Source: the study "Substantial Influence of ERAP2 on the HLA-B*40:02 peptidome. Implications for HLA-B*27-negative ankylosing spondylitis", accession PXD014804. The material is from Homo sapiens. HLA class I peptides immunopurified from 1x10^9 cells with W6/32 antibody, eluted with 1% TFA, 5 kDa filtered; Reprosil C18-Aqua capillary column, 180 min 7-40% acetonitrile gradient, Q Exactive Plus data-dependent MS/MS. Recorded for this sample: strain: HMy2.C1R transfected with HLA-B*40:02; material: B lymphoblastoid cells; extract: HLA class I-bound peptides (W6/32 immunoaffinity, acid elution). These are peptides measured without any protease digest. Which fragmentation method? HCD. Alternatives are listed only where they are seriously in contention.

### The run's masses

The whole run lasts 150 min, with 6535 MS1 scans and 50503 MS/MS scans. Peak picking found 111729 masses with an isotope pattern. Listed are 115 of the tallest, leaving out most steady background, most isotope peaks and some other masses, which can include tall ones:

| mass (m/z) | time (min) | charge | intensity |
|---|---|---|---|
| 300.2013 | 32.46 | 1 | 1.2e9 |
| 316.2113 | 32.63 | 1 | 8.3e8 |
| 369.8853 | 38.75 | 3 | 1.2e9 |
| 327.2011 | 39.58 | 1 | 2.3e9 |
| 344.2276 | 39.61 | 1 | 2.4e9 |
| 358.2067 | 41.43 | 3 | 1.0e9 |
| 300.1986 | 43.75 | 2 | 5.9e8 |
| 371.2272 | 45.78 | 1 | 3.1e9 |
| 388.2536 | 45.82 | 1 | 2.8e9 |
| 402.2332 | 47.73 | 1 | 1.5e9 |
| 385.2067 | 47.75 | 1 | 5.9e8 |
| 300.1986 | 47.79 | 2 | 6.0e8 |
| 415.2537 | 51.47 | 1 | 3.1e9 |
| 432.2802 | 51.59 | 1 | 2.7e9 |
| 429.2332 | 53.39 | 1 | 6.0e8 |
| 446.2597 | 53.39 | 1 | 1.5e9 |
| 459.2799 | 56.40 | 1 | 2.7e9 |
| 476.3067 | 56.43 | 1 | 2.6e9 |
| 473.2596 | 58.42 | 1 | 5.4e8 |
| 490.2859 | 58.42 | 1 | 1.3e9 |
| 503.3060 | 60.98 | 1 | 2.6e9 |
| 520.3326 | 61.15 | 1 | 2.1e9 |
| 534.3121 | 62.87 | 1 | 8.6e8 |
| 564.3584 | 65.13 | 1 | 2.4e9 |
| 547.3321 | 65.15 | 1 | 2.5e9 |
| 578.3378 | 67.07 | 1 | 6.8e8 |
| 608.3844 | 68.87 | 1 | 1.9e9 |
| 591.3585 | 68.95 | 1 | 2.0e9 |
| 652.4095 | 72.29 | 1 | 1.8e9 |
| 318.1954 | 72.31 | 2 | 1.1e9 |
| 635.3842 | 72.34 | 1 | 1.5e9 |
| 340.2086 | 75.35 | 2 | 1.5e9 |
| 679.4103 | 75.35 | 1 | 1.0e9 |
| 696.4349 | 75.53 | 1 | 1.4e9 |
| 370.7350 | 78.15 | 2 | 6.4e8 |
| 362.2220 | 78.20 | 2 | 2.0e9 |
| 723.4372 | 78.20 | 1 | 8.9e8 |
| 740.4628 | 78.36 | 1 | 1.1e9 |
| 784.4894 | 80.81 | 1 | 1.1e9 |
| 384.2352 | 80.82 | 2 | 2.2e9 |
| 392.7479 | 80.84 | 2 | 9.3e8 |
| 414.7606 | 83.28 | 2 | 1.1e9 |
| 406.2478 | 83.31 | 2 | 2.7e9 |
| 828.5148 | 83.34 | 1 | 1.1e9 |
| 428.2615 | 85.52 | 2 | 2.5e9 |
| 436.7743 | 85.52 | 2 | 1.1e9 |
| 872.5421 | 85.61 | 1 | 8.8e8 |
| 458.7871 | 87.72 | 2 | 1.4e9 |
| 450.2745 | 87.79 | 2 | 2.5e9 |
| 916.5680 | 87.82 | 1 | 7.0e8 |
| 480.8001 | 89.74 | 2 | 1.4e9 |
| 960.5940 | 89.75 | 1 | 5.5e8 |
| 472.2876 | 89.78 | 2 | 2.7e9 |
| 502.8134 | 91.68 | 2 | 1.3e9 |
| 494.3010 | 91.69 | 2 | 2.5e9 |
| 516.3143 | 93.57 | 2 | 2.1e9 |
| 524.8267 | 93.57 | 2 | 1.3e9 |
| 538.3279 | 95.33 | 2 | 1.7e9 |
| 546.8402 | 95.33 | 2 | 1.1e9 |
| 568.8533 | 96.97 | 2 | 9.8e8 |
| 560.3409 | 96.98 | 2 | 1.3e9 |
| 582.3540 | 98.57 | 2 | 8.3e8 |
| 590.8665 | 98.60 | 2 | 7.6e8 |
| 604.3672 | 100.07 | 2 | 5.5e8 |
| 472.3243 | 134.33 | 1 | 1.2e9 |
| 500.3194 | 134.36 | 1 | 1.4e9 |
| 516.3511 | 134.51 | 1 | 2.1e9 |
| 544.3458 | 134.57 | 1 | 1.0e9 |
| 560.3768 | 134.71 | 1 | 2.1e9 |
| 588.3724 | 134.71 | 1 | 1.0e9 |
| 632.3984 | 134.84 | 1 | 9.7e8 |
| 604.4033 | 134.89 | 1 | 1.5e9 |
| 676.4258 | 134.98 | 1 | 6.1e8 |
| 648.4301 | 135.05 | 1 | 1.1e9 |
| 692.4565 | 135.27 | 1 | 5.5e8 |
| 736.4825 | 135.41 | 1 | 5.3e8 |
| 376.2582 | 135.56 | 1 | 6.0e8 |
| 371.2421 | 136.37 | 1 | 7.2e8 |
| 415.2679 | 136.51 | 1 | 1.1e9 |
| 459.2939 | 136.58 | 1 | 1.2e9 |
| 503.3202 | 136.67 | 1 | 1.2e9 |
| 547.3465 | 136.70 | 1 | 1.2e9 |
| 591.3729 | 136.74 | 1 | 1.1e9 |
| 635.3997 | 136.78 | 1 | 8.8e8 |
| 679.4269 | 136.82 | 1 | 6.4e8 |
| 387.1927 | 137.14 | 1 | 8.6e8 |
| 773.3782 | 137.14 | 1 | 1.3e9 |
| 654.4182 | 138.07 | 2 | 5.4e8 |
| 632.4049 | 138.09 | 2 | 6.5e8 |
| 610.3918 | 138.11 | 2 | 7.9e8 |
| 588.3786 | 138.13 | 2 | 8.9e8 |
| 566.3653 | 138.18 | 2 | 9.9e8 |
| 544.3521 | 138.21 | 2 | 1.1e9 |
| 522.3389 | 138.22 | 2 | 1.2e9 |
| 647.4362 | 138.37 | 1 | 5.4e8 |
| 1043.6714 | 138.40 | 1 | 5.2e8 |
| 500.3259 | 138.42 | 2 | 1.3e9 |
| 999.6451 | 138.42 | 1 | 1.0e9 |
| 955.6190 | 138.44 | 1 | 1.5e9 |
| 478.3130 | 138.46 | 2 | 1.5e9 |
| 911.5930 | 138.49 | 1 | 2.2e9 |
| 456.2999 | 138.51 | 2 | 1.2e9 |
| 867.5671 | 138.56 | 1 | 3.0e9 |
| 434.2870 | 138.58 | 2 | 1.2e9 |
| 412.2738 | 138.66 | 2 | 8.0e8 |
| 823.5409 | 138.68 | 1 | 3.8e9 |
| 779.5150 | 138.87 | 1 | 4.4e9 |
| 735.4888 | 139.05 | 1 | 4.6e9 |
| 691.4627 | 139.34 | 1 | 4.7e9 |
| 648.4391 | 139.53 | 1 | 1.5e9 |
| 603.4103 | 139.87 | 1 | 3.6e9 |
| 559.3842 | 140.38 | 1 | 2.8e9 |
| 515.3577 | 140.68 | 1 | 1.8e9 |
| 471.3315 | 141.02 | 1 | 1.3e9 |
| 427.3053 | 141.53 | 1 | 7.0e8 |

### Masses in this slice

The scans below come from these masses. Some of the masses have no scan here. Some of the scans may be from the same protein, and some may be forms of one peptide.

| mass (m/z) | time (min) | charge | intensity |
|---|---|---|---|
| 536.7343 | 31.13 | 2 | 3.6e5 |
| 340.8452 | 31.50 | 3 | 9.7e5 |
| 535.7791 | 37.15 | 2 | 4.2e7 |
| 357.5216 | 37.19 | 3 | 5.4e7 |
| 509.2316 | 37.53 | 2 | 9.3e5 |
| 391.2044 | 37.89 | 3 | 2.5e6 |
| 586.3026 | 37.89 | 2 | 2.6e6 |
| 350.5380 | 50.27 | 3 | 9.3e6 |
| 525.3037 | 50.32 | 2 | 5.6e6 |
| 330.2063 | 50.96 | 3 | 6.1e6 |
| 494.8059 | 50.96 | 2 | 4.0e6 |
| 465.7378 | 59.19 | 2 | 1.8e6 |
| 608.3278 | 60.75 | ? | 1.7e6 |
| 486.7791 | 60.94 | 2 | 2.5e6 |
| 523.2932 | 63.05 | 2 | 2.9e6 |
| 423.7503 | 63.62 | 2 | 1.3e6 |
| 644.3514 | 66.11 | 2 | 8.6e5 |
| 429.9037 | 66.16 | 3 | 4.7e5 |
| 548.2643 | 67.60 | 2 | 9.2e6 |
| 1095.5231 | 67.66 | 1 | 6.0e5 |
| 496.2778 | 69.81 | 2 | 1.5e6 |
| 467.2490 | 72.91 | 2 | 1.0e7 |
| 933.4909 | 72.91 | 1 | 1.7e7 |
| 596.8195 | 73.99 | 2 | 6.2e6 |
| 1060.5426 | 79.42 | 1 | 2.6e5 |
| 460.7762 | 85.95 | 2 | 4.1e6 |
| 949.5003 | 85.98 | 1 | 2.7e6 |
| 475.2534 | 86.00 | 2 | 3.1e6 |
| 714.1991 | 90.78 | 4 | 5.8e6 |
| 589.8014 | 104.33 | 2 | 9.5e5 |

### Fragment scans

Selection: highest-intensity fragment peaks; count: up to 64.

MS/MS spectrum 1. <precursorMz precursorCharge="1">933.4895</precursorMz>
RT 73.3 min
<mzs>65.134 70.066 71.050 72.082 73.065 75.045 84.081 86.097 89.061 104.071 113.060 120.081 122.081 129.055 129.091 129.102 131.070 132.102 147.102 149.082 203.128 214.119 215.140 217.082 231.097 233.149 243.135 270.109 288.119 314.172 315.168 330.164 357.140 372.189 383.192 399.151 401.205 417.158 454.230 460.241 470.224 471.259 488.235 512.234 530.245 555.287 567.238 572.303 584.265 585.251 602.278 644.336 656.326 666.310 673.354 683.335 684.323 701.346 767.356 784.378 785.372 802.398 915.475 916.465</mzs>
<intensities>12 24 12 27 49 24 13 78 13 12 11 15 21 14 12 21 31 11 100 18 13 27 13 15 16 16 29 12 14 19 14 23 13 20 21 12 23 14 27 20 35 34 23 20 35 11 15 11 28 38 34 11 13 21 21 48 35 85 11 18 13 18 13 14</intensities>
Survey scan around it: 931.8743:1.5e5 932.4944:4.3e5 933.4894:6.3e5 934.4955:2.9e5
Explained peaks: 132.102 [y1 +L] | 233.149 [y2 +T] | 231.097 [b2 +TE] | 488.235 [b5 +SGL] | 602.278 [b6 +N] | 701.346 [b7 +V] | 802.398 [b8 +T] | 215.140 [y2-H2O] | 357.140 [b4-H2O] | 470.224 [b5-H2O] | 584.265 [b6-H2O] | 585.251 [b6-NH3] | 683.335 [b7-H2O] | 684.323 [b7-NH3] | 784.378 [b8-H2O] | 785.372 [b8-NH3] | 460.241 [a5] | 673.354 [a7] | 915.475 [parent-H2O] | 916.465 [parent-NH3] | 315.168 [internal-NVT] | 372.189 [internal-SGLN] | 72.082 [imm. V] | 86.097 [imm. L/I]
ID: TESGLNVTL
Probability: 95%
Next best: TEGSLNVTL (prob. 5%)
The peaks leave doubt about the order of one residue pair.
From: Poly(rC)-binding protein 1 (PCBP1, Q15365)

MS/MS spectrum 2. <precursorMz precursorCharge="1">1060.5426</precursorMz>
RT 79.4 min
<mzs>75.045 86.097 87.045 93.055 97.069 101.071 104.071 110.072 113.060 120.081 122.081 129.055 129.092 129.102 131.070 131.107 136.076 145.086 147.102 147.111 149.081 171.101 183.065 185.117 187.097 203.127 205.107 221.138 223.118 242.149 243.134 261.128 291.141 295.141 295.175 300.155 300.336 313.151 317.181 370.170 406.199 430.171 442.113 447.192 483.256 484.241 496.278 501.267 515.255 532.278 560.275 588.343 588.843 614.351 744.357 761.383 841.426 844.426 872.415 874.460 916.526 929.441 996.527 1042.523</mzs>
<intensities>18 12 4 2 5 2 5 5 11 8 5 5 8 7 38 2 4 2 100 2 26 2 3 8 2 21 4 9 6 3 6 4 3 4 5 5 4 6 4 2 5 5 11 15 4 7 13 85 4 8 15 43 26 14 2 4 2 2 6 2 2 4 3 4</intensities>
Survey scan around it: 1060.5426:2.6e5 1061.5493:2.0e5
Explained peaks: 317.181 [y3 +QGL] | 501.267 [y5 +PS] | 614.351 [y6 +L] | 761.383 [y7 +M[Oxidation]] | 874.460 [y8 +L] | 300.155 [b3 +GEL] | 447.192 [b4 +M[Oxidation]] | 560.275 [b5 +L] | 744.357 [b7 +PS] | 872.415 [b8 +Q] | 929.441 [b9 +G] | 483.256 [y5-H2O] | 484.241 [y5-NH3] | 496.278 [b5-CH4SO] | 532.278 [a5] | 844.426 [a8] | 1042.523 [parent-H2O] | 295.141 [internal-PSQ-H2O] | 313.151 [internal-PSQ] | 370.170 [internal-PSQG] | 86.097 [imm. L/I] | 101.071 [imm. Q]
ID: GELM[Oxidation]LPSQGL
Probability: 90%
From: Centrosomal protein of 164 kDa (CEP164, Q9UPV0)

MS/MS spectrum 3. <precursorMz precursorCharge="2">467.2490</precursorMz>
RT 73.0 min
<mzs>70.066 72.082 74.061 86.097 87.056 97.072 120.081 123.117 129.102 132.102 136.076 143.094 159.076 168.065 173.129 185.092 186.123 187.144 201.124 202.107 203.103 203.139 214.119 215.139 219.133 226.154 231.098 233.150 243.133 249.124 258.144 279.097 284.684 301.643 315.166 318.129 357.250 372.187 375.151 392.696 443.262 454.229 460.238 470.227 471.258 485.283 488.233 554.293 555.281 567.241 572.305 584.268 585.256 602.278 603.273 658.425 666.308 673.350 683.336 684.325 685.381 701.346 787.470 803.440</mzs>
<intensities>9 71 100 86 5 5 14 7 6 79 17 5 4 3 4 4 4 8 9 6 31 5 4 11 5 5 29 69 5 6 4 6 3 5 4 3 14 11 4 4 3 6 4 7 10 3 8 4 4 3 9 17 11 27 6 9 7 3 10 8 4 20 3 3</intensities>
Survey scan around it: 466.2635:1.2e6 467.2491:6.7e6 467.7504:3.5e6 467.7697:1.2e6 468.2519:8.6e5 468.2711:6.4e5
The same neutral mass as scan 1, in a different charge state and at about the same time. The peaks in common include scan 1's b2, b5, b6, b7, y1 and y2.
Explained peaks: 132.102 [y1 +L] | 233.150 [y2 +T] | 231.098 [b2 +TE] | 318.129 [b3 +S] | 375.151 [b4 +G] | 488.233 [b5 +L] | 602.278 [b6 +N] | 701.346 [b7 +V] | 215.139 [y2-H2O] | 685.381 [y7-H2O] | 470.227 [b5-H2O] | 584.268 [b6-H2O] | 585.256 [b6-NH3] | 683.336 [b7-H2O] | 684.325 [b7-NH3] | 74.061 [a1] | 203.103 [a2] | 460.238 [a5] | 673.350 [a7] | 173.129 [internal-VT-CO] | 186.123 [internal-NV-CO] | 201.124 [internal-VT] | 214.119 [internal-NV] | 258.144 [internal-SGL] | 315.166 [internal-NVT] | 372.187 [internal-SGLN] | 72.082 [imm. V] | 86.097 [imm. L/I] | 87.056 [imm. N]
ID: TESGLNVTL
Probability: 99%
From: Poly(rC)-binding protein 1 (PCBP1, Q15365)

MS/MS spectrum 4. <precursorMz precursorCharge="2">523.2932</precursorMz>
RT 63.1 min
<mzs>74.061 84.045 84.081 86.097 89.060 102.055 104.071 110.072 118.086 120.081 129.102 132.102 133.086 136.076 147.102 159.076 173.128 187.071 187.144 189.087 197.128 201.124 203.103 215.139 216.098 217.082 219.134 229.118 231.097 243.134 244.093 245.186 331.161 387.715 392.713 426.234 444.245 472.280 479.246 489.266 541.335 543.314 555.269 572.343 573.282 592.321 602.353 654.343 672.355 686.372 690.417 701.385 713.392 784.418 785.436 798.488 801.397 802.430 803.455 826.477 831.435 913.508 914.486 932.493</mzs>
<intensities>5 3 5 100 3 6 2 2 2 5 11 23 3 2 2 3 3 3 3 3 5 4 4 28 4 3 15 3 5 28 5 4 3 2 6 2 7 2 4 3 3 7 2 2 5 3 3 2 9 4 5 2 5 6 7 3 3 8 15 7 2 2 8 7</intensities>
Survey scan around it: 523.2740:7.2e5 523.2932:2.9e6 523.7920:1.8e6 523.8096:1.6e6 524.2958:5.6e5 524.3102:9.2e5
Explained peaks: 132.102 [y1 +I] | 803.455 [y7] | 932.493 [y8 +E] | 243.134 [b2 +IE] | 573.282 [b5 +SDK] | 686.372 [b6 +I] | 785.436 [b7 +V] | 914.486 [b8 +E] | 215.139 [a2] | 189.087 [internal-ES-CO] | 201.124 [internal-VE-CO] | 217.082 [internal-ES] | 229.118 [internal-VE] | 331.161 [internal-SDK] | 444.245 [internal-SDKI] | 84.045 [imm. E-H2O] | 84.081 [imm. K-NH3] | 86.097 [imm. L/I] | 102.055 [imm. E]
ID: IESDKIVEI
Probability: 95%
From: Testis-specific Y-encoded-like protein 5 (TSPYL5, Q86VY4)

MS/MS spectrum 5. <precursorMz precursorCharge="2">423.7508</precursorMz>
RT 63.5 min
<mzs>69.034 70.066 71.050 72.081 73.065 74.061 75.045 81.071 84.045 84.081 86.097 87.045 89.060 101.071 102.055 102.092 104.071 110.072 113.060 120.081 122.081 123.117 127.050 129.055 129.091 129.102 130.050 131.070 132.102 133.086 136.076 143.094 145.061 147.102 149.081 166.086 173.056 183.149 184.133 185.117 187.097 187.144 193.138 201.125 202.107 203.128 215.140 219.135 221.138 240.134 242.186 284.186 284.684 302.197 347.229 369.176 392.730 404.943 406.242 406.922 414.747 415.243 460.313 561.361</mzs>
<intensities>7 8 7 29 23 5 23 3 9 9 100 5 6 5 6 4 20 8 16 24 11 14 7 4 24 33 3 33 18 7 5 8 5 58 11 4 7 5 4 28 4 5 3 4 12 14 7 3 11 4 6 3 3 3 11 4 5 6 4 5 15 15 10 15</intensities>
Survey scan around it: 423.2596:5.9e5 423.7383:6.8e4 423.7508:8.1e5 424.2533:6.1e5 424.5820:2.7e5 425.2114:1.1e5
Explained peaks: 132.102 [y1 +L] | 219.135 [y2 +S] | 347.229 [y3 +K] | 460.313 [y4 +I] | 561.361 [y5 +T] | 173.056 [b2 +GD] | 201.125 [y2-H2O] | 369.176 [b4-H2O] | 145.061 [a2] | 414.747 [parent-H2O(2+)] | 74.061 [imm. T] | 84.081 [imm. K-NH3] | 86.097 [imm. L/I]
ID: GDLTIKSL
Probability: 98%
From: Multivesicular body subunit 12A (MVB12A, Q96EY5)

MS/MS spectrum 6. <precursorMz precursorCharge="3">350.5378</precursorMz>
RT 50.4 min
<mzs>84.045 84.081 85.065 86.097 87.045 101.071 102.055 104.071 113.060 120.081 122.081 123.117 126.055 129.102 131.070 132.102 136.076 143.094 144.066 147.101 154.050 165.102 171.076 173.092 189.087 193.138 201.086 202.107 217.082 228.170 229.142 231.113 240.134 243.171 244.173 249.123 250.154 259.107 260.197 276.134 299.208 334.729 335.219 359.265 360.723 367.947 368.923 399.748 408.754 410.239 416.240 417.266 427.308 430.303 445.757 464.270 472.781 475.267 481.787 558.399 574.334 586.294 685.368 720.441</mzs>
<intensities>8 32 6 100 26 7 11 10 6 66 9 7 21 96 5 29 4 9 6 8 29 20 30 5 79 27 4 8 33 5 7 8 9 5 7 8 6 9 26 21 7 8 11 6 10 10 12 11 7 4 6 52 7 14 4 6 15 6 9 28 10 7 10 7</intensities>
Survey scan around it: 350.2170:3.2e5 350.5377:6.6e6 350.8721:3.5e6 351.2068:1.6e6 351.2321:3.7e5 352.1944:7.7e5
Explained peaks: 132.102 [y1 +L] | 260.197 [y2 +K] | 359.265 [y3 +V] | 430.303 [y4 +A] | 558.399 [y5 +K] | 417.266 [y7(2+) +FQ] | 481.787 [y8(2+) +E] | 217.082 [b2 +SE] | 243.171 [y2-NH3] | 335.219 [y6-NH3(2+)] | 408.754 [y7-NH3(2+)] | 472.781 [y8-H2O(2+)] | 189.087 [a2] | 228.170 [internal-VK] | 276.134 [internal-FQ] | 299.208 [internal-KAV] | 475.267 [internal-FQKA] | 84.045 [imm. E-H2O] | 84.081 [imm. K-NH3] | 86.097 [imm. L/I] | 101.071 [imm. Q] | 102.055 [imm. E] | 120.081 [imm. F]
ID: SEFQKAVKL
Probability: 99%
From: ER degradation-enhancing alpha-mannosidase-like protein 1 (EDEM1, Q92611)

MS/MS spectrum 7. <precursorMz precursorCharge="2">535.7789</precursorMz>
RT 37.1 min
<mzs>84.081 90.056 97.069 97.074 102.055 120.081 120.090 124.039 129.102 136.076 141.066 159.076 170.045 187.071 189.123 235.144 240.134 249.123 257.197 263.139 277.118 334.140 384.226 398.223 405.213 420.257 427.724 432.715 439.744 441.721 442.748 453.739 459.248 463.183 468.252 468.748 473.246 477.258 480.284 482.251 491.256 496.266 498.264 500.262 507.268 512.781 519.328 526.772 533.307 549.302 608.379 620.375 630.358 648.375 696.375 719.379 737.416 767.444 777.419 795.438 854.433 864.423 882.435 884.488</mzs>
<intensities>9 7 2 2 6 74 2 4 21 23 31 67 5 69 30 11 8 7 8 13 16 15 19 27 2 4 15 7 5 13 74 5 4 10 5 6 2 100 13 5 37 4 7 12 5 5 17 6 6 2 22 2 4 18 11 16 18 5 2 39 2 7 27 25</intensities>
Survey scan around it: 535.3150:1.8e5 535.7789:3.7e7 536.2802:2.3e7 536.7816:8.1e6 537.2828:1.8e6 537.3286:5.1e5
Explained peaks: 90.056 [y1 +A] | 189.123 [y2 +V] | 480.284 [y4 +KY] | 608.379 [y5 +K] | 737.416 [y6 +E] | 884.488 [y7 +F] | 442.748 [y7(2+)] | 507.268 [y8(2+) +E] | 187.071 [b2 +GE] | 334.140 [b3 +F] | 463.183 [b4 +E] | 719.379 [b6 +KK] | 882.435 [b7 +Y] | 441.721 [b7(2+)] | 491.256 [b8(2+) +V] | 498.264 [y8-H2O(2+)] | 864.423 [b7-H2O] | 432.715 [b7-H2O(2+)] | 482.251 [b8-H2O(2+)] | 159.076 [a2] | 526.772 [parent-H2O(2+)] | 235.144 [internal-YV-CO] | 249.123 [internal-EF-CO] | 257.197 [internal-KK] | 263.139 [internal-YV] | 277.118 [internal-EF] | 405.213 [internal-FEK] | 519.328 [internal-KKYV] | 533.307 [internal-FEKK] | 549.302 [internal-EKKY] | 84.081 [imm. K-NH3] | 102.055 [imm. E] | 120.081 [imm. F] | 136.076 [imm. Y]
ID: GEFEKKYVA
Probability: 99%
From: GTP-binding nuclear protein Ran (RAN, P62826)

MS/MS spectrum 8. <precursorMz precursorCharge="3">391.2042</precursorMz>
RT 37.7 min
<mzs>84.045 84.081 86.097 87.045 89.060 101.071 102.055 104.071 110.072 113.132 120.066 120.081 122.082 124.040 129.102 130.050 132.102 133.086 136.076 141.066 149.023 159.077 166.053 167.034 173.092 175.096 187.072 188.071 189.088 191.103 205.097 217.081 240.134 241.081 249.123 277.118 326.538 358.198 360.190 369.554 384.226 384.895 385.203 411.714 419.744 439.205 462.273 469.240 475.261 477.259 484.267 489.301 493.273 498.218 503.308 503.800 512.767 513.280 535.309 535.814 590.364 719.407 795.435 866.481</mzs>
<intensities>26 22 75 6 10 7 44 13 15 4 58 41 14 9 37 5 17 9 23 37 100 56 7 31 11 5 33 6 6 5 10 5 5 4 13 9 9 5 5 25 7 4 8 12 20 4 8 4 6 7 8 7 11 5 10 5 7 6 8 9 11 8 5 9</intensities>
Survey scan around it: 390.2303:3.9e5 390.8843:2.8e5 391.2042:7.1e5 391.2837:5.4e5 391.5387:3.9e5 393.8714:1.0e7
Against scan 7, the neutral mass is about 101.05 Da heavier. The peaks in common include scan 7's b2. Shifted by that mass, divided by the ion's charge: scan 7's y1 to 191.103 (y2 here), y7(2+) to 493.273 (y8(2+) here).
Explained peaks: 120.066 [y1 +T] | 191.103 [y2 +A] | 493.273 [y8(2+)] | 187.072 [b2 +GE] | 360.190 [b6(2+)] | 102.055 [y1-H2O] | 173.092 [y2-H2O] | 484.267 [y8-H2O(2+)] | 159.077 [a2] | 385.203 [parent-H2O(3+)] | 462.273 [internal-KYVA] | 84.045 [imm. E-H2O] | 84.081 [imm. K-NH3] | 120.081 [imm. F] | 136.076 [imm. Y]
ID: GEFEKKYVAT
Probability: 99%
From: GTP-binding nuclear protein Ran (RAN, P62826)

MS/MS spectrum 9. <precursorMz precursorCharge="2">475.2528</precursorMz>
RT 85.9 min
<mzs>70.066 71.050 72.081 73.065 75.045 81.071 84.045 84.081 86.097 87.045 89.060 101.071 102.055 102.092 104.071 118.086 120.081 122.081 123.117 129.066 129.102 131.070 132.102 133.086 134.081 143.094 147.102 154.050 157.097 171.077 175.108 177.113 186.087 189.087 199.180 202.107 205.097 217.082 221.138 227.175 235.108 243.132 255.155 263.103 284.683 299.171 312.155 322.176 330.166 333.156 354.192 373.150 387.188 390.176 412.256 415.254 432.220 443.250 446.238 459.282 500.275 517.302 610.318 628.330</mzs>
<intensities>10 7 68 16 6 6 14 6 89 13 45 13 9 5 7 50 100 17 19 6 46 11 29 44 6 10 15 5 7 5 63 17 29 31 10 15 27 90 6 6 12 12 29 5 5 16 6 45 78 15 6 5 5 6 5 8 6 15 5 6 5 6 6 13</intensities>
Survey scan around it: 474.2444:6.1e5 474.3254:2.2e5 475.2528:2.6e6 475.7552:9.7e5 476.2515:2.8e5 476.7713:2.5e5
Explained peaks: 118.086 [y1 +V] | 175.108 [y2 +G] | 322.176 [y3 +F] | 217.082 [b2 +SE] | 330.166 [b3 +L] | 443.250 [b4 +I] | 500.275 [b5 +G] | 628.330 [b6 +Q] | 157.097 [y2-H2O] | 312.155 [b3-H2O] | 610.318 [b6-H2O] | 189.087 [a2] | 415.254 [a4] | 186.087 [internal-GQ] | 199.180 [internal-LI-CO] | 205.097 [internal-FG] | 227.175 [internal-LI] | 243.132 [internal-EL] | 299.171 [internal-IGQ] | 333.156 [internal-GQF] | 390.176 [internal-GQFG] | 412.256 [internal-LIGQ] | 446.238 [internal-IGQF] | 72.081 [imm. V] | 84.045 [imm. E-H2O] | 86.097 [imm. L/I] | 101.071 [imm. Q] | 102.055 [imm. E] | 120.081 [imm. F]
ID: SELIGQFGV
Probability: 99%
From: Endoplasmin (HSP90B1, P14625)

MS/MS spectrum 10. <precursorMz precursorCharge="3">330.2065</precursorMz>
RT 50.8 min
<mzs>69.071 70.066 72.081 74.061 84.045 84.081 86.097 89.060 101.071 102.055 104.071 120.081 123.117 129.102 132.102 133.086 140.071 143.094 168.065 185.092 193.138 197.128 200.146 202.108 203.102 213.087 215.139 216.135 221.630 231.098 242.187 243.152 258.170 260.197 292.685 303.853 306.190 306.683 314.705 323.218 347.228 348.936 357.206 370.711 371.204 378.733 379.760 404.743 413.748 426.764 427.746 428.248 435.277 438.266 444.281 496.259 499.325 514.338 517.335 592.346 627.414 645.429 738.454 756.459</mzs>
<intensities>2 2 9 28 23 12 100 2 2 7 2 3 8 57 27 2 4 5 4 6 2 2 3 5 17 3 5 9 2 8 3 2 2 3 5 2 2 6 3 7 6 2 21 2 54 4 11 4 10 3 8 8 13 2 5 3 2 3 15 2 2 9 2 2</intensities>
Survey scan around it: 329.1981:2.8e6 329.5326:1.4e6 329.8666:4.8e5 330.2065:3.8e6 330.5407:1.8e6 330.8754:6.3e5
Explained peaks: 132.102 [y1 +I] | 260.197 [y2 +K] | 347.228 [y3 +S] | 517.335 [y5 +GL] | 645.429 [y6 +K] | 323.218 [y6(2+)] | 379.760 [y7(2+) +L] | 444.281 [y8(2+) +E] | 231.098 [b2 +TE] | 242.187 [y2-H2O] | 499.325 [y5-H2O] | 627.414 [y6-H2O] | 314.705 [y6-NH3(2+)] | 435.277 [y8-H2O(2+)] | 213.087 [b2-H2O] | 74.061 [a1] | 203.102 [a2] | 216.135 [internal-SK] | 428.248 [internal-ELKG] | 84.045 [imm. E-H2O] | 84.081 [imm. K-NH3] | 86.097 [imm. L/I] | 102.055 [imm. E]
ID: TELKGLSKI
Probability: 99%
From: Sarcoplasmic/endoplasmic reticulum calcium ATPase 2 (ATP2A2, P16615)

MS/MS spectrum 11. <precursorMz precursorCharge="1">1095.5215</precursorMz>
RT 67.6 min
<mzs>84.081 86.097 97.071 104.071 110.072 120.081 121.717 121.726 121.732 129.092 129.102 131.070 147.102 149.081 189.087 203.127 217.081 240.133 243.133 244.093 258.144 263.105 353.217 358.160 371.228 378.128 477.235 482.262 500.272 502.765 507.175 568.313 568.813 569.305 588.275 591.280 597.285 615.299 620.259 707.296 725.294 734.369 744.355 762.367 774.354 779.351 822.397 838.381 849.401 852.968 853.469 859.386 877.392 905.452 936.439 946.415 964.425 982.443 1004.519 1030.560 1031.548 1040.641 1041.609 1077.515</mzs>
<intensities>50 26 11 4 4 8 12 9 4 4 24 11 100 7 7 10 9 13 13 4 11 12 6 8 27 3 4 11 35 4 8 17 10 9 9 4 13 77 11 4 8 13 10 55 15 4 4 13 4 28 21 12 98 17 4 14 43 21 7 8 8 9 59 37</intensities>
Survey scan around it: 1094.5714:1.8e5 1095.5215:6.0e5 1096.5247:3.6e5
Explained peaks: 725.294 [y6] | 838.381 [y7 +I] | 258.144 [b2 +KE] | 371.228 [b3 +I] | 500.272 [b4 +E] | 615.299 [b5 +D] | 762.367 [b6 +F] | 877.392 [b7 +D] | 964.425 [b8 +S] | 482.262 [b4-H2O] | 597.285 [b5-H2O] | 744.355 [b6-H2O] | 859.386 [b7-H2O] | 946.415 [b8-H2O] | 734.369 [a6] | 849.401 [a7] | 1077.515 [parent-H2O] | 243.133 [internal-EI] | 358.160 [internal-IED] | 378.128 [internal-DFD] | 507.175 [internal-EDFD] | 84.081 [imm. K-NH3] | 86.097 [imm. L/I] | 120.081 [imm. F]
ID: KEIEDFDSL
Probability: 99%
From: Ran GTPase-activating protein 1 (RANGAP1, P46060)

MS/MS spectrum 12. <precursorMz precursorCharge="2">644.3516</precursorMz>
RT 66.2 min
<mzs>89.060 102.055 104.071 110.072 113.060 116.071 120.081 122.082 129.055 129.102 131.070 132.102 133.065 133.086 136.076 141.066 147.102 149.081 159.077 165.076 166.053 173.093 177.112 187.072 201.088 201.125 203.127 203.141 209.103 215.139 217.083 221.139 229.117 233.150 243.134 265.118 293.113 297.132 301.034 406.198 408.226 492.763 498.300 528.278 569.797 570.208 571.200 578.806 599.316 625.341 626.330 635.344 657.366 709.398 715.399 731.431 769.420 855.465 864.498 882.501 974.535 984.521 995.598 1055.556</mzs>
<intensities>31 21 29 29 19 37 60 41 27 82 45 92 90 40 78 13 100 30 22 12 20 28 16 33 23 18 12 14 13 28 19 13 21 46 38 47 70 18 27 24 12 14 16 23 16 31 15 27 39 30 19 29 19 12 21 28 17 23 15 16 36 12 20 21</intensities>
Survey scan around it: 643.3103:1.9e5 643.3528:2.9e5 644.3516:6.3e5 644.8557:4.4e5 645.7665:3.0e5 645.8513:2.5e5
Explained peaks: 132.102 [y1 +L] | 233.150 [y2 +T] | 769.420 [y7] | 882.501 [y8 +L] | 995.598 [y9 +L] | 498.300 [y9(2+)] | 293.113 [b2 +YE] | 406.198 [b3 +L] | 855.465 [b7] | 984.521 [b8 +E] | 492.763 [b8(2+)] | 1055.556 [b9 +A] | 528.278 [b9(2+)] | 578.806 [b10(2+) +T] | 215.139 [y2-H2O] | 864.498 [y8-H2O] | 569.797 [b10-H2O(2+)] | 265.118 [a2] | 635.344 [parent-H2O(2+)] | 102.055 [imm. E] | 110.072 [imm. H] | 136.076 [imm. Y]
ID: YELLKHAEATL
Probability: 99%
From: MOB kinase activator 1A (MOB1A, Q9H8S9) (or a close relative)

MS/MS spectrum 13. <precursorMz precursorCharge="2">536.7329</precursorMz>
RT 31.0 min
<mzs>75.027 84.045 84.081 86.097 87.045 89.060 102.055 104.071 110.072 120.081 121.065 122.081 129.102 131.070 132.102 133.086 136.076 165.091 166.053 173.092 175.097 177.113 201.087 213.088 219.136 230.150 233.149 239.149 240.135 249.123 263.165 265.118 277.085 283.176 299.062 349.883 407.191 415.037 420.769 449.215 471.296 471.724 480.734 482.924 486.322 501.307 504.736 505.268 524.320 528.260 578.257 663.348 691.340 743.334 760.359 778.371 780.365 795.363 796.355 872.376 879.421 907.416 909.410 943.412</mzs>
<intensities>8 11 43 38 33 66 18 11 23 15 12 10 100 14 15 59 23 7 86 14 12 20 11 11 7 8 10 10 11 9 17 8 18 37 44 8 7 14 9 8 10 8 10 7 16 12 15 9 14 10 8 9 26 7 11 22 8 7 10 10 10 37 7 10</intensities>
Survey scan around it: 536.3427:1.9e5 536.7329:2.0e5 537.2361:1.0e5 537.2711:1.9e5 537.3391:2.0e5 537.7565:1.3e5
Explained peaks: 166.053 [y1 +M[Oxidation]] | 449.215 [b3 +YER] | 578.257 [b4 +E] | 691.340 [b5 +L] | 778.371 [b6 +S] | 907.416 [b7 +E] | 277.085 [y2-H2O] | 760.359 [b6-H2O] | 265.118 [a2] | 663.348 [a5] | 879.421 [a7] | 504.736 [parent-CH4SO(2+)] | 84.045 [imm. E-H2O] | 86.097 [imm. L/I] | 102.055 [imm. E] | 136.076 [imm. Y]
ID: YERELSEM[Oxidation]
Probability: 99%
From: Nucleolar transcription factor 1 (UBTF, P17480)

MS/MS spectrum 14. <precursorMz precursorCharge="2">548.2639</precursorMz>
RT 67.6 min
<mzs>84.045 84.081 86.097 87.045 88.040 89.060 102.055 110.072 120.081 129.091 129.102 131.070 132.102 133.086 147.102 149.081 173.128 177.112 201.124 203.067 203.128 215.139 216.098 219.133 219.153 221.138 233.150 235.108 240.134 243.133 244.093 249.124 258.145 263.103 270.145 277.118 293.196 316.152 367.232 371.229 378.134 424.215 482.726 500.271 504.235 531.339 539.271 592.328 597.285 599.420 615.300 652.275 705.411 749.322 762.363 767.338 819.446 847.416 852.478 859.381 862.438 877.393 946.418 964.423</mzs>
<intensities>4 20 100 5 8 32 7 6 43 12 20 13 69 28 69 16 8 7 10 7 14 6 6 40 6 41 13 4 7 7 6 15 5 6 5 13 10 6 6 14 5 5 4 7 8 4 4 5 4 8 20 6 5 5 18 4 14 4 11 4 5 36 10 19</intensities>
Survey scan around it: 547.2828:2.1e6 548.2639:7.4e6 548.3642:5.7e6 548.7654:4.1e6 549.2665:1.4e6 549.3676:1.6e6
The same neutral mass as scan 11, in a different charge state and at about the same time. The peaks in common include that scan's b2, b3, b4, b5, b6, b7 and b8.
Explained peaks: 132.102 [y1 +L] | 219.133 [y2 +S] | 258.145 [b2 +KE] | 371.229 [b3 +I] | 500.271 [b4 +E] | 615.300 [b5 +D] | 762.363 [b6 +F] | 877.393 [b7 +D] | 964.423 [b8 +S] | 201.124 [y2-H2O] | 316.152 [y3-H2O] | 240.134 [b2-H2O] | 597.285 [b5-H2O] | 859.381 [b7-H2O] | 946.418 [b8-H2O] | 203.067 [internal-DS] | 215.139 [internal-EI-CO] | 235.108 [internal-DF-CO] | 243.133 [internal-EI] | 263.103 [internal-DF] | 84.045 [imm. E-H2O] | 84.081 [imm. K-NH3] | 86.097 [imm. L/I] | 88.040 [imm. D] | 102.055 [imm. E] | 120.081 [imm. F]
ID: KEIEDFDSL
Probability: 99%
From: Ran GTPase-activating protein 1 (RANGAP1, P46060)

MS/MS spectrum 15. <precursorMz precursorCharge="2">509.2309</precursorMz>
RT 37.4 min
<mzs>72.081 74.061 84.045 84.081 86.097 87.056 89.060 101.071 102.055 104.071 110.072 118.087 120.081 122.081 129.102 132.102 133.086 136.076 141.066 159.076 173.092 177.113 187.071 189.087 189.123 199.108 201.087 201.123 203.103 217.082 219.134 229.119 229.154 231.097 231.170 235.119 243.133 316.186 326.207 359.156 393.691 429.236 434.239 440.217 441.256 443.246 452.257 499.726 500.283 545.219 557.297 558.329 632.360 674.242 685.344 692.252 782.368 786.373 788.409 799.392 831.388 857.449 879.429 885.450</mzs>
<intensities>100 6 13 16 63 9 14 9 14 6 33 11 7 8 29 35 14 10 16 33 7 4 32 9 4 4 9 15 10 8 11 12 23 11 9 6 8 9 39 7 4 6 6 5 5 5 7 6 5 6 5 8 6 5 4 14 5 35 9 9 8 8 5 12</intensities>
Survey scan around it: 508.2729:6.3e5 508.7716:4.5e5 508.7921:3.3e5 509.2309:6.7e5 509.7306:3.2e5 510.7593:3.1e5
Explained peaks: 132.102 [y1 +L] | 229.154 [y2 +P] | 326.207 [y3 +P] | 831.388 [y7] | 187.071 [b2 +GE] | 545.219 [b5 +DDK] | 692.252 [b6 +M[Oxidation]] | 674.242 [b6-H2O] | 159.076 [a2] | 359.156 [internal-DDK] | 84.045 [imm. E-H2O] | 84.081 [imm. K-NH3] | 86.097 [imm. L/I] | 102.055 [imm. E]
ID: GEDDKM[Oxidation]PPL
Probability: 99%
From: Centrosome-associated protein 350 (CEP350, Q5VT06)

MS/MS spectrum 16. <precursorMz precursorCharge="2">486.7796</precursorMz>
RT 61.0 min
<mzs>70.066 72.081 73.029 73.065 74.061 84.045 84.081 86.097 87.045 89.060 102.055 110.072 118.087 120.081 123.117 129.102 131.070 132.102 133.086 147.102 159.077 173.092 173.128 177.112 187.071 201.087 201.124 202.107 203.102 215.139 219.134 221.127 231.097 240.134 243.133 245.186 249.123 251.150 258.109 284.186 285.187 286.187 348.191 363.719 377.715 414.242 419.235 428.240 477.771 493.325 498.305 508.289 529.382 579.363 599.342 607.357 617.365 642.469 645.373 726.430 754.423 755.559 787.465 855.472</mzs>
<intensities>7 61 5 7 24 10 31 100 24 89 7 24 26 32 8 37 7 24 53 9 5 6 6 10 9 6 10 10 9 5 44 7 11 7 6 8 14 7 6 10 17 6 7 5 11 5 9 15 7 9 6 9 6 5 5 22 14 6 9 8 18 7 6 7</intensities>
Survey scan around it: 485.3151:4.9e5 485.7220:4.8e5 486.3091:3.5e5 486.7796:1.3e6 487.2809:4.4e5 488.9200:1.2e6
Explained peaks: 118.087 [y1 +V] | 219.134 [y2 +T] | 508.289 [b4] | 607.357 [b5 +V] | 754.423 [b6 +F] | 377.715 [b6(2+)] | 855.472 [b7 +T] | 428.240 [b7(2+)] | 201.124 [y2-H2O] | 348.191 [y3-H2O] | 240.134 [b2-H2O] | 419.235 [b7-H2O(2+)] | 579.363 [a5] | 726.430 [a6] | 477.771 [parent-H2O(2+)] | 221.127 [internal-FT-CO] | 249.123 [internal-FT] | 251.150 [internal-HL] | 72.081 [imm. V] | 74.061 [imm. T] | 84.045 [imm. E-H2O] | 84.081 [imm. K-NH3] | 86.097 [imm. L/I] | 102.055 [imm. E] | 110.072 [imm. H] | 120.081 [imm. F]
ID: KEHLVFTV
Probability: 98%
From: Mucosa-associated lymphoid tissue lymphoma translocation protein 1 (MALT1, Q9UDY8)

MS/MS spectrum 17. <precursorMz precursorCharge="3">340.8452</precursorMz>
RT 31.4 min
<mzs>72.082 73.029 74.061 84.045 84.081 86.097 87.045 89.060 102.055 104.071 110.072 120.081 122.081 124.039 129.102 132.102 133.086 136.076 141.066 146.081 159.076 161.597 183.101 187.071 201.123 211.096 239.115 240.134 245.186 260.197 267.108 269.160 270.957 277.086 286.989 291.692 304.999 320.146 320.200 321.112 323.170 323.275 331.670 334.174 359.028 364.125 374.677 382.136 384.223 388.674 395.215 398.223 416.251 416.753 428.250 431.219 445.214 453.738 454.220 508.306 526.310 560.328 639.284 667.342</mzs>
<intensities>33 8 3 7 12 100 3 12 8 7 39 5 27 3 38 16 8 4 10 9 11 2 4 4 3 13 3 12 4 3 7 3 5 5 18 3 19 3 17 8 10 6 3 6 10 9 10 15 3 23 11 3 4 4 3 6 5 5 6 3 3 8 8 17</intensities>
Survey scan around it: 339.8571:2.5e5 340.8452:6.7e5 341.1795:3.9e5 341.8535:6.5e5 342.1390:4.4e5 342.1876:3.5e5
Explained peaks: 132.102 [y1 +L] | 245.186 [y2 +L] | 320.200 [y5(2+) +TRH] | 267.108 [b2 +HE] | 382.136 [b3 +D] | 639.284 [b5 +TR] | 320.146 [b5(2+)] | 388.674 [b6(2+) +H] | 445.214 [b7(2+) +L] | 364.125 [b3-H2O] | 239.115 [a2] | 395.215 [internal-TRH] | 74.061 [imm. T] | 84.045 [imm. E-H2O] | 86.097 [imm. L/I] | 102.055 [imm. E] | 110.072 [imm. H]
ID: HEDTRHLL
Probability: 98%
From: Pogo transposable element with ZNF domain (POGZ, Q7Z3K3)

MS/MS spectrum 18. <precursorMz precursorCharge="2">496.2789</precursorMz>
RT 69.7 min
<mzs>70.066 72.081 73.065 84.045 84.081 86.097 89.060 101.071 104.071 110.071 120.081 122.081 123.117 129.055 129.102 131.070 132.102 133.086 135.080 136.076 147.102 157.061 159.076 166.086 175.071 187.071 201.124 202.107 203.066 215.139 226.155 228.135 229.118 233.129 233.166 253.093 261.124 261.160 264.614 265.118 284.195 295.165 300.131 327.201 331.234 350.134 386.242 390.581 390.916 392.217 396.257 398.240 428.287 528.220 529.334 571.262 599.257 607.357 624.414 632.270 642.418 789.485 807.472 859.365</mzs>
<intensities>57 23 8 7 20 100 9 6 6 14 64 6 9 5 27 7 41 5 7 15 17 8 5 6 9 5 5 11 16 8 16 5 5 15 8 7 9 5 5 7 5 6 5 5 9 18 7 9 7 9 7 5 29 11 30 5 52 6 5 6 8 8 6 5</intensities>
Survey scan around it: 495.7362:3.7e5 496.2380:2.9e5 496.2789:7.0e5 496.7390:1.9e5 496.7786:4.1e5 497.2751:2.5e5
Explained peaks: 132.102 [y1 +I] | 331.234 [y3 +KA] | 428.287 [y4 +P] | 529.334 [y5 +T] | 642.418 [y6 +L] | 789.485 [y7 +F] | 203.066 [b2 +SD] | 350.134 [b3 +F] | 386.242 [y7-H2O(2+)] | 175.071 [a2] | 215.139 [internal-LT] | 226.155 [internal-PK] | 233.166 [internal-FL-CO] | 261.160 [internal-FL] | 327.201 [internal-TPK] | 398.240 [internal-TPKA] | 70.066 [imm. P] | 84.081 [imm. K-NH3] | 86.097 [imm. L/I] | 120.081 [imm. F]
ID: SDFLTPKAI
Probability: 99%
From: DNA/RNA-binding protein KIN17 (KIN, O60870)

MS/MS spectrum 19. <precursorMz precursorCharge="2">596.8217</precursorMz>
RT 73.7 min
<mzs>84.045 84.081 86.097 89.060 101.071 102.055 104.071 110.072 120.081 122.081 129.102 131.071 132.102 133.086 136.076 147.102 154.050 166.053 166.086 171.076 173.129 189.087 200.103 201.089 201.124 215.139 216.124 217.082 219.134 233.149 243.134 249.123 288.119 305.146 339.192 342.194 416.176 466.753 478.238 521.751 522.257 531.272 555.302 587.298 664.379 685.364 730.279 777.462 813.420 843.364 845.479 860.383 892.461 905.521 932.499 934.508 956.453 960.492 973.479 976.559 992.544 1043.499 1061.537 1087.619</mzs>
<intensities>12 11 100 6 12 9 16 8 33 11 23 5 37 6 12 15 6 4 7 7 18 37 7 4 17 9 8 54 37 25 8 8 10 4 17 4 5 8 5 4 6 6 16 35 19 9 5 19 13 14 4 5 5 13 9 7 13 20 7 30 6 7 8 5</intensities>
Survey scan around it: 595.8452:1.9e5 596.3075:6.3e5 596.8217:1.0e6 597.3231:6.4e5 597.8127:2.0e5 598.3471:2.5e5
Explained peaks: 132.102 [y1 +L] | 233.149 [y2 +T] | 664.379 [y5 +RQF] | 777.462 [y6 +L] | 905.521 [y7 +Q] | 976.559 [y8 +A] | 217.082 [b2 +SE] | 288.119 [b3 +A] | 416.176 [b4 +Q] | 685.364 [b6 +LR] | 813.420 [b7 +Q] | 960.492 [b8 +F] | 1061.537 [b9 +T] | 531.272 [b9(2+)] | 215.139 [y2-H2O] | 189.087 [a2] | 932.499 [a8] | 200.103 [internal-AQ] | 201.089 [internal-EA] | 249.123 [internal-FT] | 84.045 [imm. E-H2O] | 86.097 [imm. L/I] | 101.071 [imm. Q] | 102.055 [imm. E] | 120.081 [imm. F]
ID: SEAQLRQFTL
Probability: 99%
From: Sphingomyelin phosphodiesterase 4 (SMPD4, Q9NXE4)

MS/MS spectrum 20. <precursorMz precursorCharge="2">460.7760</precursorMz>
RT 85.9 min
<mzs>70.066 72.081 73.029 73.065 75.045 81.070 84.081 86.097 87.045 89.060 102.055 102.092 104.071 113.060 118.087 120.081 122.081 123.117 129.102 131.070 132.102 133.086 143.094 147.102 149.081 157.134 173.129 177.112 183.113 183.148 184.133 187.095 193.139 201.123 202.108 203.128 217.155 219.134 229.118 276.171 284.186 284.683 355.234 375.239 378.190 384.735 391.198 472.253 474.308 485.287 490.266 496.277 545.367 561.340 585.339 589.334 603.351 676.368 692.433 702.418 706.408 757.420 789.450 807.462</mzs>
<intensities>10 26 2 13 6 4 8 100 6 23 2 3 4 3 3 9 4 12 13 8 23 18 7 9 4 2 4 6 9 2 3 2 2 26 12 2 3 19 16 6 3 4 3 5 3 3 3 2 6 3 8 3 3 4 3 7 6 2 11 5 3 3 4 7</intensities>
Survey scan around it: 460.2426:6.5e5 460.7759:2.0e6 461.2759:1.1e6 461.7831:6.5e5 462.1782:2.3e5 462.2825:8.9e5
Explained peaks: 132.102 [y1 +L] | 219.134 [y2 +S] | 545.367 [y5 +KVV] | 692.433 [y6 +F] | 807.462 [y7 +D] | 229.118 [b2 +LD] | 603.351 [b5 +FKV] | 702.418 [b6 +V] | 789.450 [b7 +S] | 585.339 [b5-H2O] | 201.123 [a2] | 276.171 [internal-FK] | 375.239 [internal-FKV] | 391.198 [internal-DFK] | 474.308 [internal-FKVV] | 490.266 [internal-DFKV] | 72.081 [imm. V] | 84.081 [imm. K-NH3] | 86.097 [imm. L/I] | 120.081 [imm. F]
ID: LDFKVVSL
Probability: 99%
From: Mucosa-associated lymphoid tissue lymphoma translocation protein 1 (MALT1, Q9UDY8)

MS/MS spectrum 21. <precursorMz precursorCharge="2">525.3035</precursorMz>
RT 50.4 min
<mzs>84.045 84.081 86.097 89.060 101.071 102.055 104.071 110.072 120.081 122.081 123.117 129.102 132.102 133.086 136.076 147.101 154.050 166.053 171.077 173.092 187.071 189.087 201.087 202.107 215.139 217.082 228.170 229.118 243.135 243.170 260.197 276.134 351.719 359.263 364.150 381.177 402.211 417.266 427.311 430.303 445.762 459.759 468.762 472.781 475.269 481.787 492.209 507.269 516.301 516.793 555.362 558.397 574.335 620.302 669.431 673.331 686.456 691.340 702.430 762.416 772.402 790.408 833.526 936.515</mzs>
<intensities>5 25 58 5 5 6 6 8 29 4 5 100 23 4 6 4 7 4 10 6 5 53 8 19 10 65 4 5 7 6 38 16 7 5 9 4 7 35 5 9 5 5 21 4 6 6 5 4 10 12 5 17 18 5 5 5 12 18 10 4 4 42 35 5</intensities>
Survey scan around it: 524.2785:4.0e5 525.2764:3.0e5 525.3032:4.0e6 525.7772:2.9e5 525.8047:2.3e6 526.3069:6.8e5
The same neutral mass as scan 6, at another charge and at about the same time. The peaks in common include scan 6's b2, y1, y2, y3, y4, y5, y7(2+) and y8(2+).
Explained peaks: 132.102 [y1 +L] | 260.197 [y2 +K] | 359.263 [y3 +V] | 430.303 [y4 +A] | 558.397 [y5 +K] | 686.456 [y6 +Q] | 833.526 [y7 +F] | 417.266 [y7(2+)] | 481.787 [y8(2+) +E] | 217.082 [b2 +SE] | 364.150 [b3 +F] | 492.209 [b4 +Q] | 620.302 [b5 +K] | 691.340 [b6 +A] | 790.408 [b7 +V] | 459.759 [b8(2+) +K] | 243.170 [y2-NH3] | 669.431 [y6-NH3] | 472.781 [y8-H2O(2+)] | 673.331 [b6-H2O] | 772.402 [b7-H2O] | 189.087 [a2] | 762.416 [a7] | 516.301 [parent-H2O(2+)] | 516.793 [parent-NH3(2+)] | 228.170 [internal-VK] | 276.134 [internal-FQ] | 475.269 [internal-FQKA] | 84.045 [imm. E-H2O] | 84.081 [imm. K-NH3] | 86.097 [imm. L/I] | 101.071 [imm. Q] | 102.055 [imm. E] | 120.081 [imm. F]
ID: SEFQKAVKL
Probability: 99%
From: ER degradation-enhancing alpha-mannosidase-like protein 1 (EDEM1, Q92611)

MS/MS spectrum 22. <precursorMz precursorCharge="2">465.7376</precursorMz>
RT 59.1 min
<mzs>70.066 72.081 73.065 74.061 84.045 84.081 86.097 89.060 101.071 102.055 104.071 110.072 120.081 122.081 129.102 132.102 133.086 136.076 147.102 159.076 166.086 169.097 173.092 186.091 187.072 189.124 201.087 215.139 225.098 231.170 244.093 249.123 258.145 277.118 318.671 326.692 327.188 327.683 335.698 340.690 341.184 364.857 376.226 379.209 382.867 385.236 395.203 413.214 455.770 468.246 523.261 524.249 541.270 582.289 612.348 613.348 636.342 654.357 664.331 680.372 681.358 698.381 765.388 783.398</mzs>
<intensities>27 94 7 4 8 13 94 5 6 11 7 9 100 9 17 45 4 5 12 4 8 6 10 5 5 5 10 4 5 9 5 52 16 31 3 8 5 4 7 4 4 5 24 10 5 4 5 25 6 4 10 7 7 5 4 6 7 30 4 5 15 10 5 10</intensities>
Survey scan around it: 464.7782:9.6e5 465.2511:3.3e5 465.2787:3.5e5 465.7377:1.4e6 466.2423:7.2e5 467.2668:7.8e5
Explained peaks: 132.102 [y1 +L] | 189.124 [y2 +G] | 413.214 [y4 +HS] | 541.270 [y5 +Q] | 654.357 [y6 +I] | 327.683 [y6(2+)] | 783.398 [y7 +E] | 277.118 [b2 +FE] | 258.145 [y3-H2O] | 395.203 [y4-H2O] | 523.261 [y5-H2O] | 524.249 [y5-NH3] | 636.342 [y6-H2O] | 765.388 [y7-H2O] | 249.123 [a2] | 225.098 [internal-HS] | 379.209 [internal-IQH] | 84.045 [imm. E-H2O] | 86.097 [imm. L/I] | 101.071 [imm. Q] | 102.055 [imm. E] | 110.072 [imm. H] | 120.081 [imm. F]
ID: FEIQHSGL
Probability: 99%
From: Mucosa-associated lymphoid tissue lymphoma translocation protein 1 (MALT1, Q9UDY8)

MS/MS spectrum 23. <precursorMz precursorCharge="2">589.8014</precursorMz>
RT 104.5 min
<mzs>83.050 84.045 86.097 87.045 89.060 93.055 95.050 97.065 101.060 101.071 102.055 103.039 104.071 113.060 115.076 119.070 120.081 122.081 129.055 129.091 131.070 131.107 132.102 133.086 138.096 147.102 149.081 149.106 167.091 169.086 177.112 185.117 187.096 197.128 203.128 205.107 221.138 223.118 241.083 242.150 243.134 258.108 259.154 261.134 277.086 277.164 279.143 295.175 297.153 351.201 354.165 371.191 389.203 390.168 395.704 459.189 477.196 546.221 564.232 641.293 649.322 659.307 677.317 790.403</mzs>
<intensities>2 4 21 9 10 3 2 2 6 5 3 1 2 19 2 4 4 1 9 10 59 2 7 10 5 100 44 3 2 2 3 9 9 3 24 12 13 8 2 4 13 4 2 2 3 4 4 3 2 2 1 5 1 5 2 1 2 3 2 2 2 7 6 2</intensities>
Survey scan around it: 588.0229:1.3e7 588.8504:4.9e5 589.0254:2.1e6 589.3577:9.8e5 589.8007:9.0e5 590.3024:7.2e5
Explained peaks: 132.102 [y1 +L] | 389.203 [y3 +QE] | 277.086 [b2 +M[Oxidation]E] | 390.168 [b3 +I] | 477.196 [b4 +S] | 564.232 [b5 +S] | 677.317 [b6 +I] | 790.403 [b7 +L] | 243.134 [y2-H2O] | 371.191 [y3-H2O] | 459.189 [b4-H2O] | 546.221 [b5-H2O] | 659.307 [b6-H2O] | 649.322 [a6] | 84.045 [imm. E-H2O] | 86.097 [imm. L/I] | 101.071 [imm. Q] | 102.055 [imm. E]
ID: M[Oxidation]EISSILQEL
Probability: 98%
From: Centrosomal protein of 170 kDa (CEP170, Q5SW79) (or a close relative)

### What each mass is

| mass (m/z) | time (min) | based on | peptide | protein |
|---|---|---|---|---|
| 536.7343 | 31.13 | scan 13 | YERELSEM[Oxidation] | UBTF |
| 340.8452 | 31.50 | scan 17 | HEDTRHLL | POGZ |
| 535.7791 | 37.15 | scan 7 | GEFEKKYVA | RAN |
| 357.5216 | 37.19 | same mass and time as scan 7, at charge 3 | GEFEKKYVA | RAN |
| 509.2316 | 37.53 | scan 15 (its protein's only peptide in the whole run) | GEDDKM[Oxidation]PPL | CEP350 (rests on one peptide) |
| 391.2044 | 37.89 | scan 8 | GEFEKKYVAT | RAN |
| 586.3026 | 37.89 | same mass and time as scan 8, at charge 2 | GEFEKKYVAT | RAN |
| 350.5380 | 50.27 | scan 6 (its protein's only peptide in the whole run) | SEFQKAVKL | EDEM1 (rests on one peptide) |
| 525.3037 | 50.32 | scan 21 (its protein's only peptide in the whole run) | SEFQKAVKL | EDEM1 (rests on one peptide) |
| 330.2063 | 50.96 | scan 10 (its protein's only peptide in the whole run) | TELKGLSKI | ATP2A2 (rests on one peptide) |
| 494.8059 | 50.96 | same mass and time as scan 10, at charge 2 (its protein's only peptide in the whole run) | TELKGLSKI | ATP2A2 (rests on one peptide) |
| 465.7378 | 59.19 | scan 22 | FEIQHSGL | MALT1 |
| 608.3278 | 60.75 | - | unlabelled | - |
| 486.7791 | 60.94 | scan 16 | KEHLVFTV | MALT1 |
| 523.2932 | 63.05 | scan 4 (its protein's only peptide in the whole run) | IESDKIVEI | TSPYL5 (rests on one peptide) |
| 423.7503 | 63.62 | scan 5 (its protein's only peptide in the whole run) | GDLTIKSL | MVB12A (rests on one peptide) |
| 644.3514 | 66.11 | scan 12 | YELLKHAEATL | MOB1A (or a close relative) |
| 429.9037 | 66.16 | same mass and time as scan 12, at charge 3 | YELLKHAEATL | MOB1A (or a close relative) |
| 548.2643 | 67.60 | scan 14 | KEIEDFDSL | RANGAP1 |
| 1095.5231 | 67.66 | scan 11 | KEIEDFDSL | RANGAP1 |
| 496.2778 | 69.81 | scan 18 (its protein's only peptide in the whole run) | SDFLTPKAI | KIN (rests on one peptide) |
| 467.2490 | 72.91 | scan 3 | TESGLNVTL | PCBP1 |
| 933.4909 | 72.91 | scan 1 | TESGLNVTL | PCBP1 |
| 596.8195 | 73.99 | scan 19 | SEAQLRQFTL | SMPD4 |
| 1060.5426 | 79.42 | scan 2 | GELM[Oxidation]LPSQGL | CEP164 |
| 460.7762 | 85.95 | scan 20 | LDFKVVSL | MALT1 |
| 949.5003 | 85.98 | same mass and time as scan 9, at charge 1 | SELIGQFGV | HSP90B1 |
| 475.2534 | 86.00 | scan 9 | SELIGQFGV | HSP90B1 |
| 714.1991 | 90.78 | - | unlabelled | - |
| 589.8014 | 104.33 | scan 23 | M[Oxidation]EISSILQEL | CEP170 (or a close relative) |

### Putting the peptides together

- Scans 7 and 8: 2 peptides of GTP-binding nuclear protein Ran (RAN, P62826). These scans cover residues 33-42 of its 216 residues.
- Scans 16, 20 and 22: 3 peptides of Mucosa-associated lymphoid tissue lymphoma translocation protein 1 (MALT1, Q9UDY8). These scans cover residues 376-383, 499-506 and 679-686 of its 824 residues.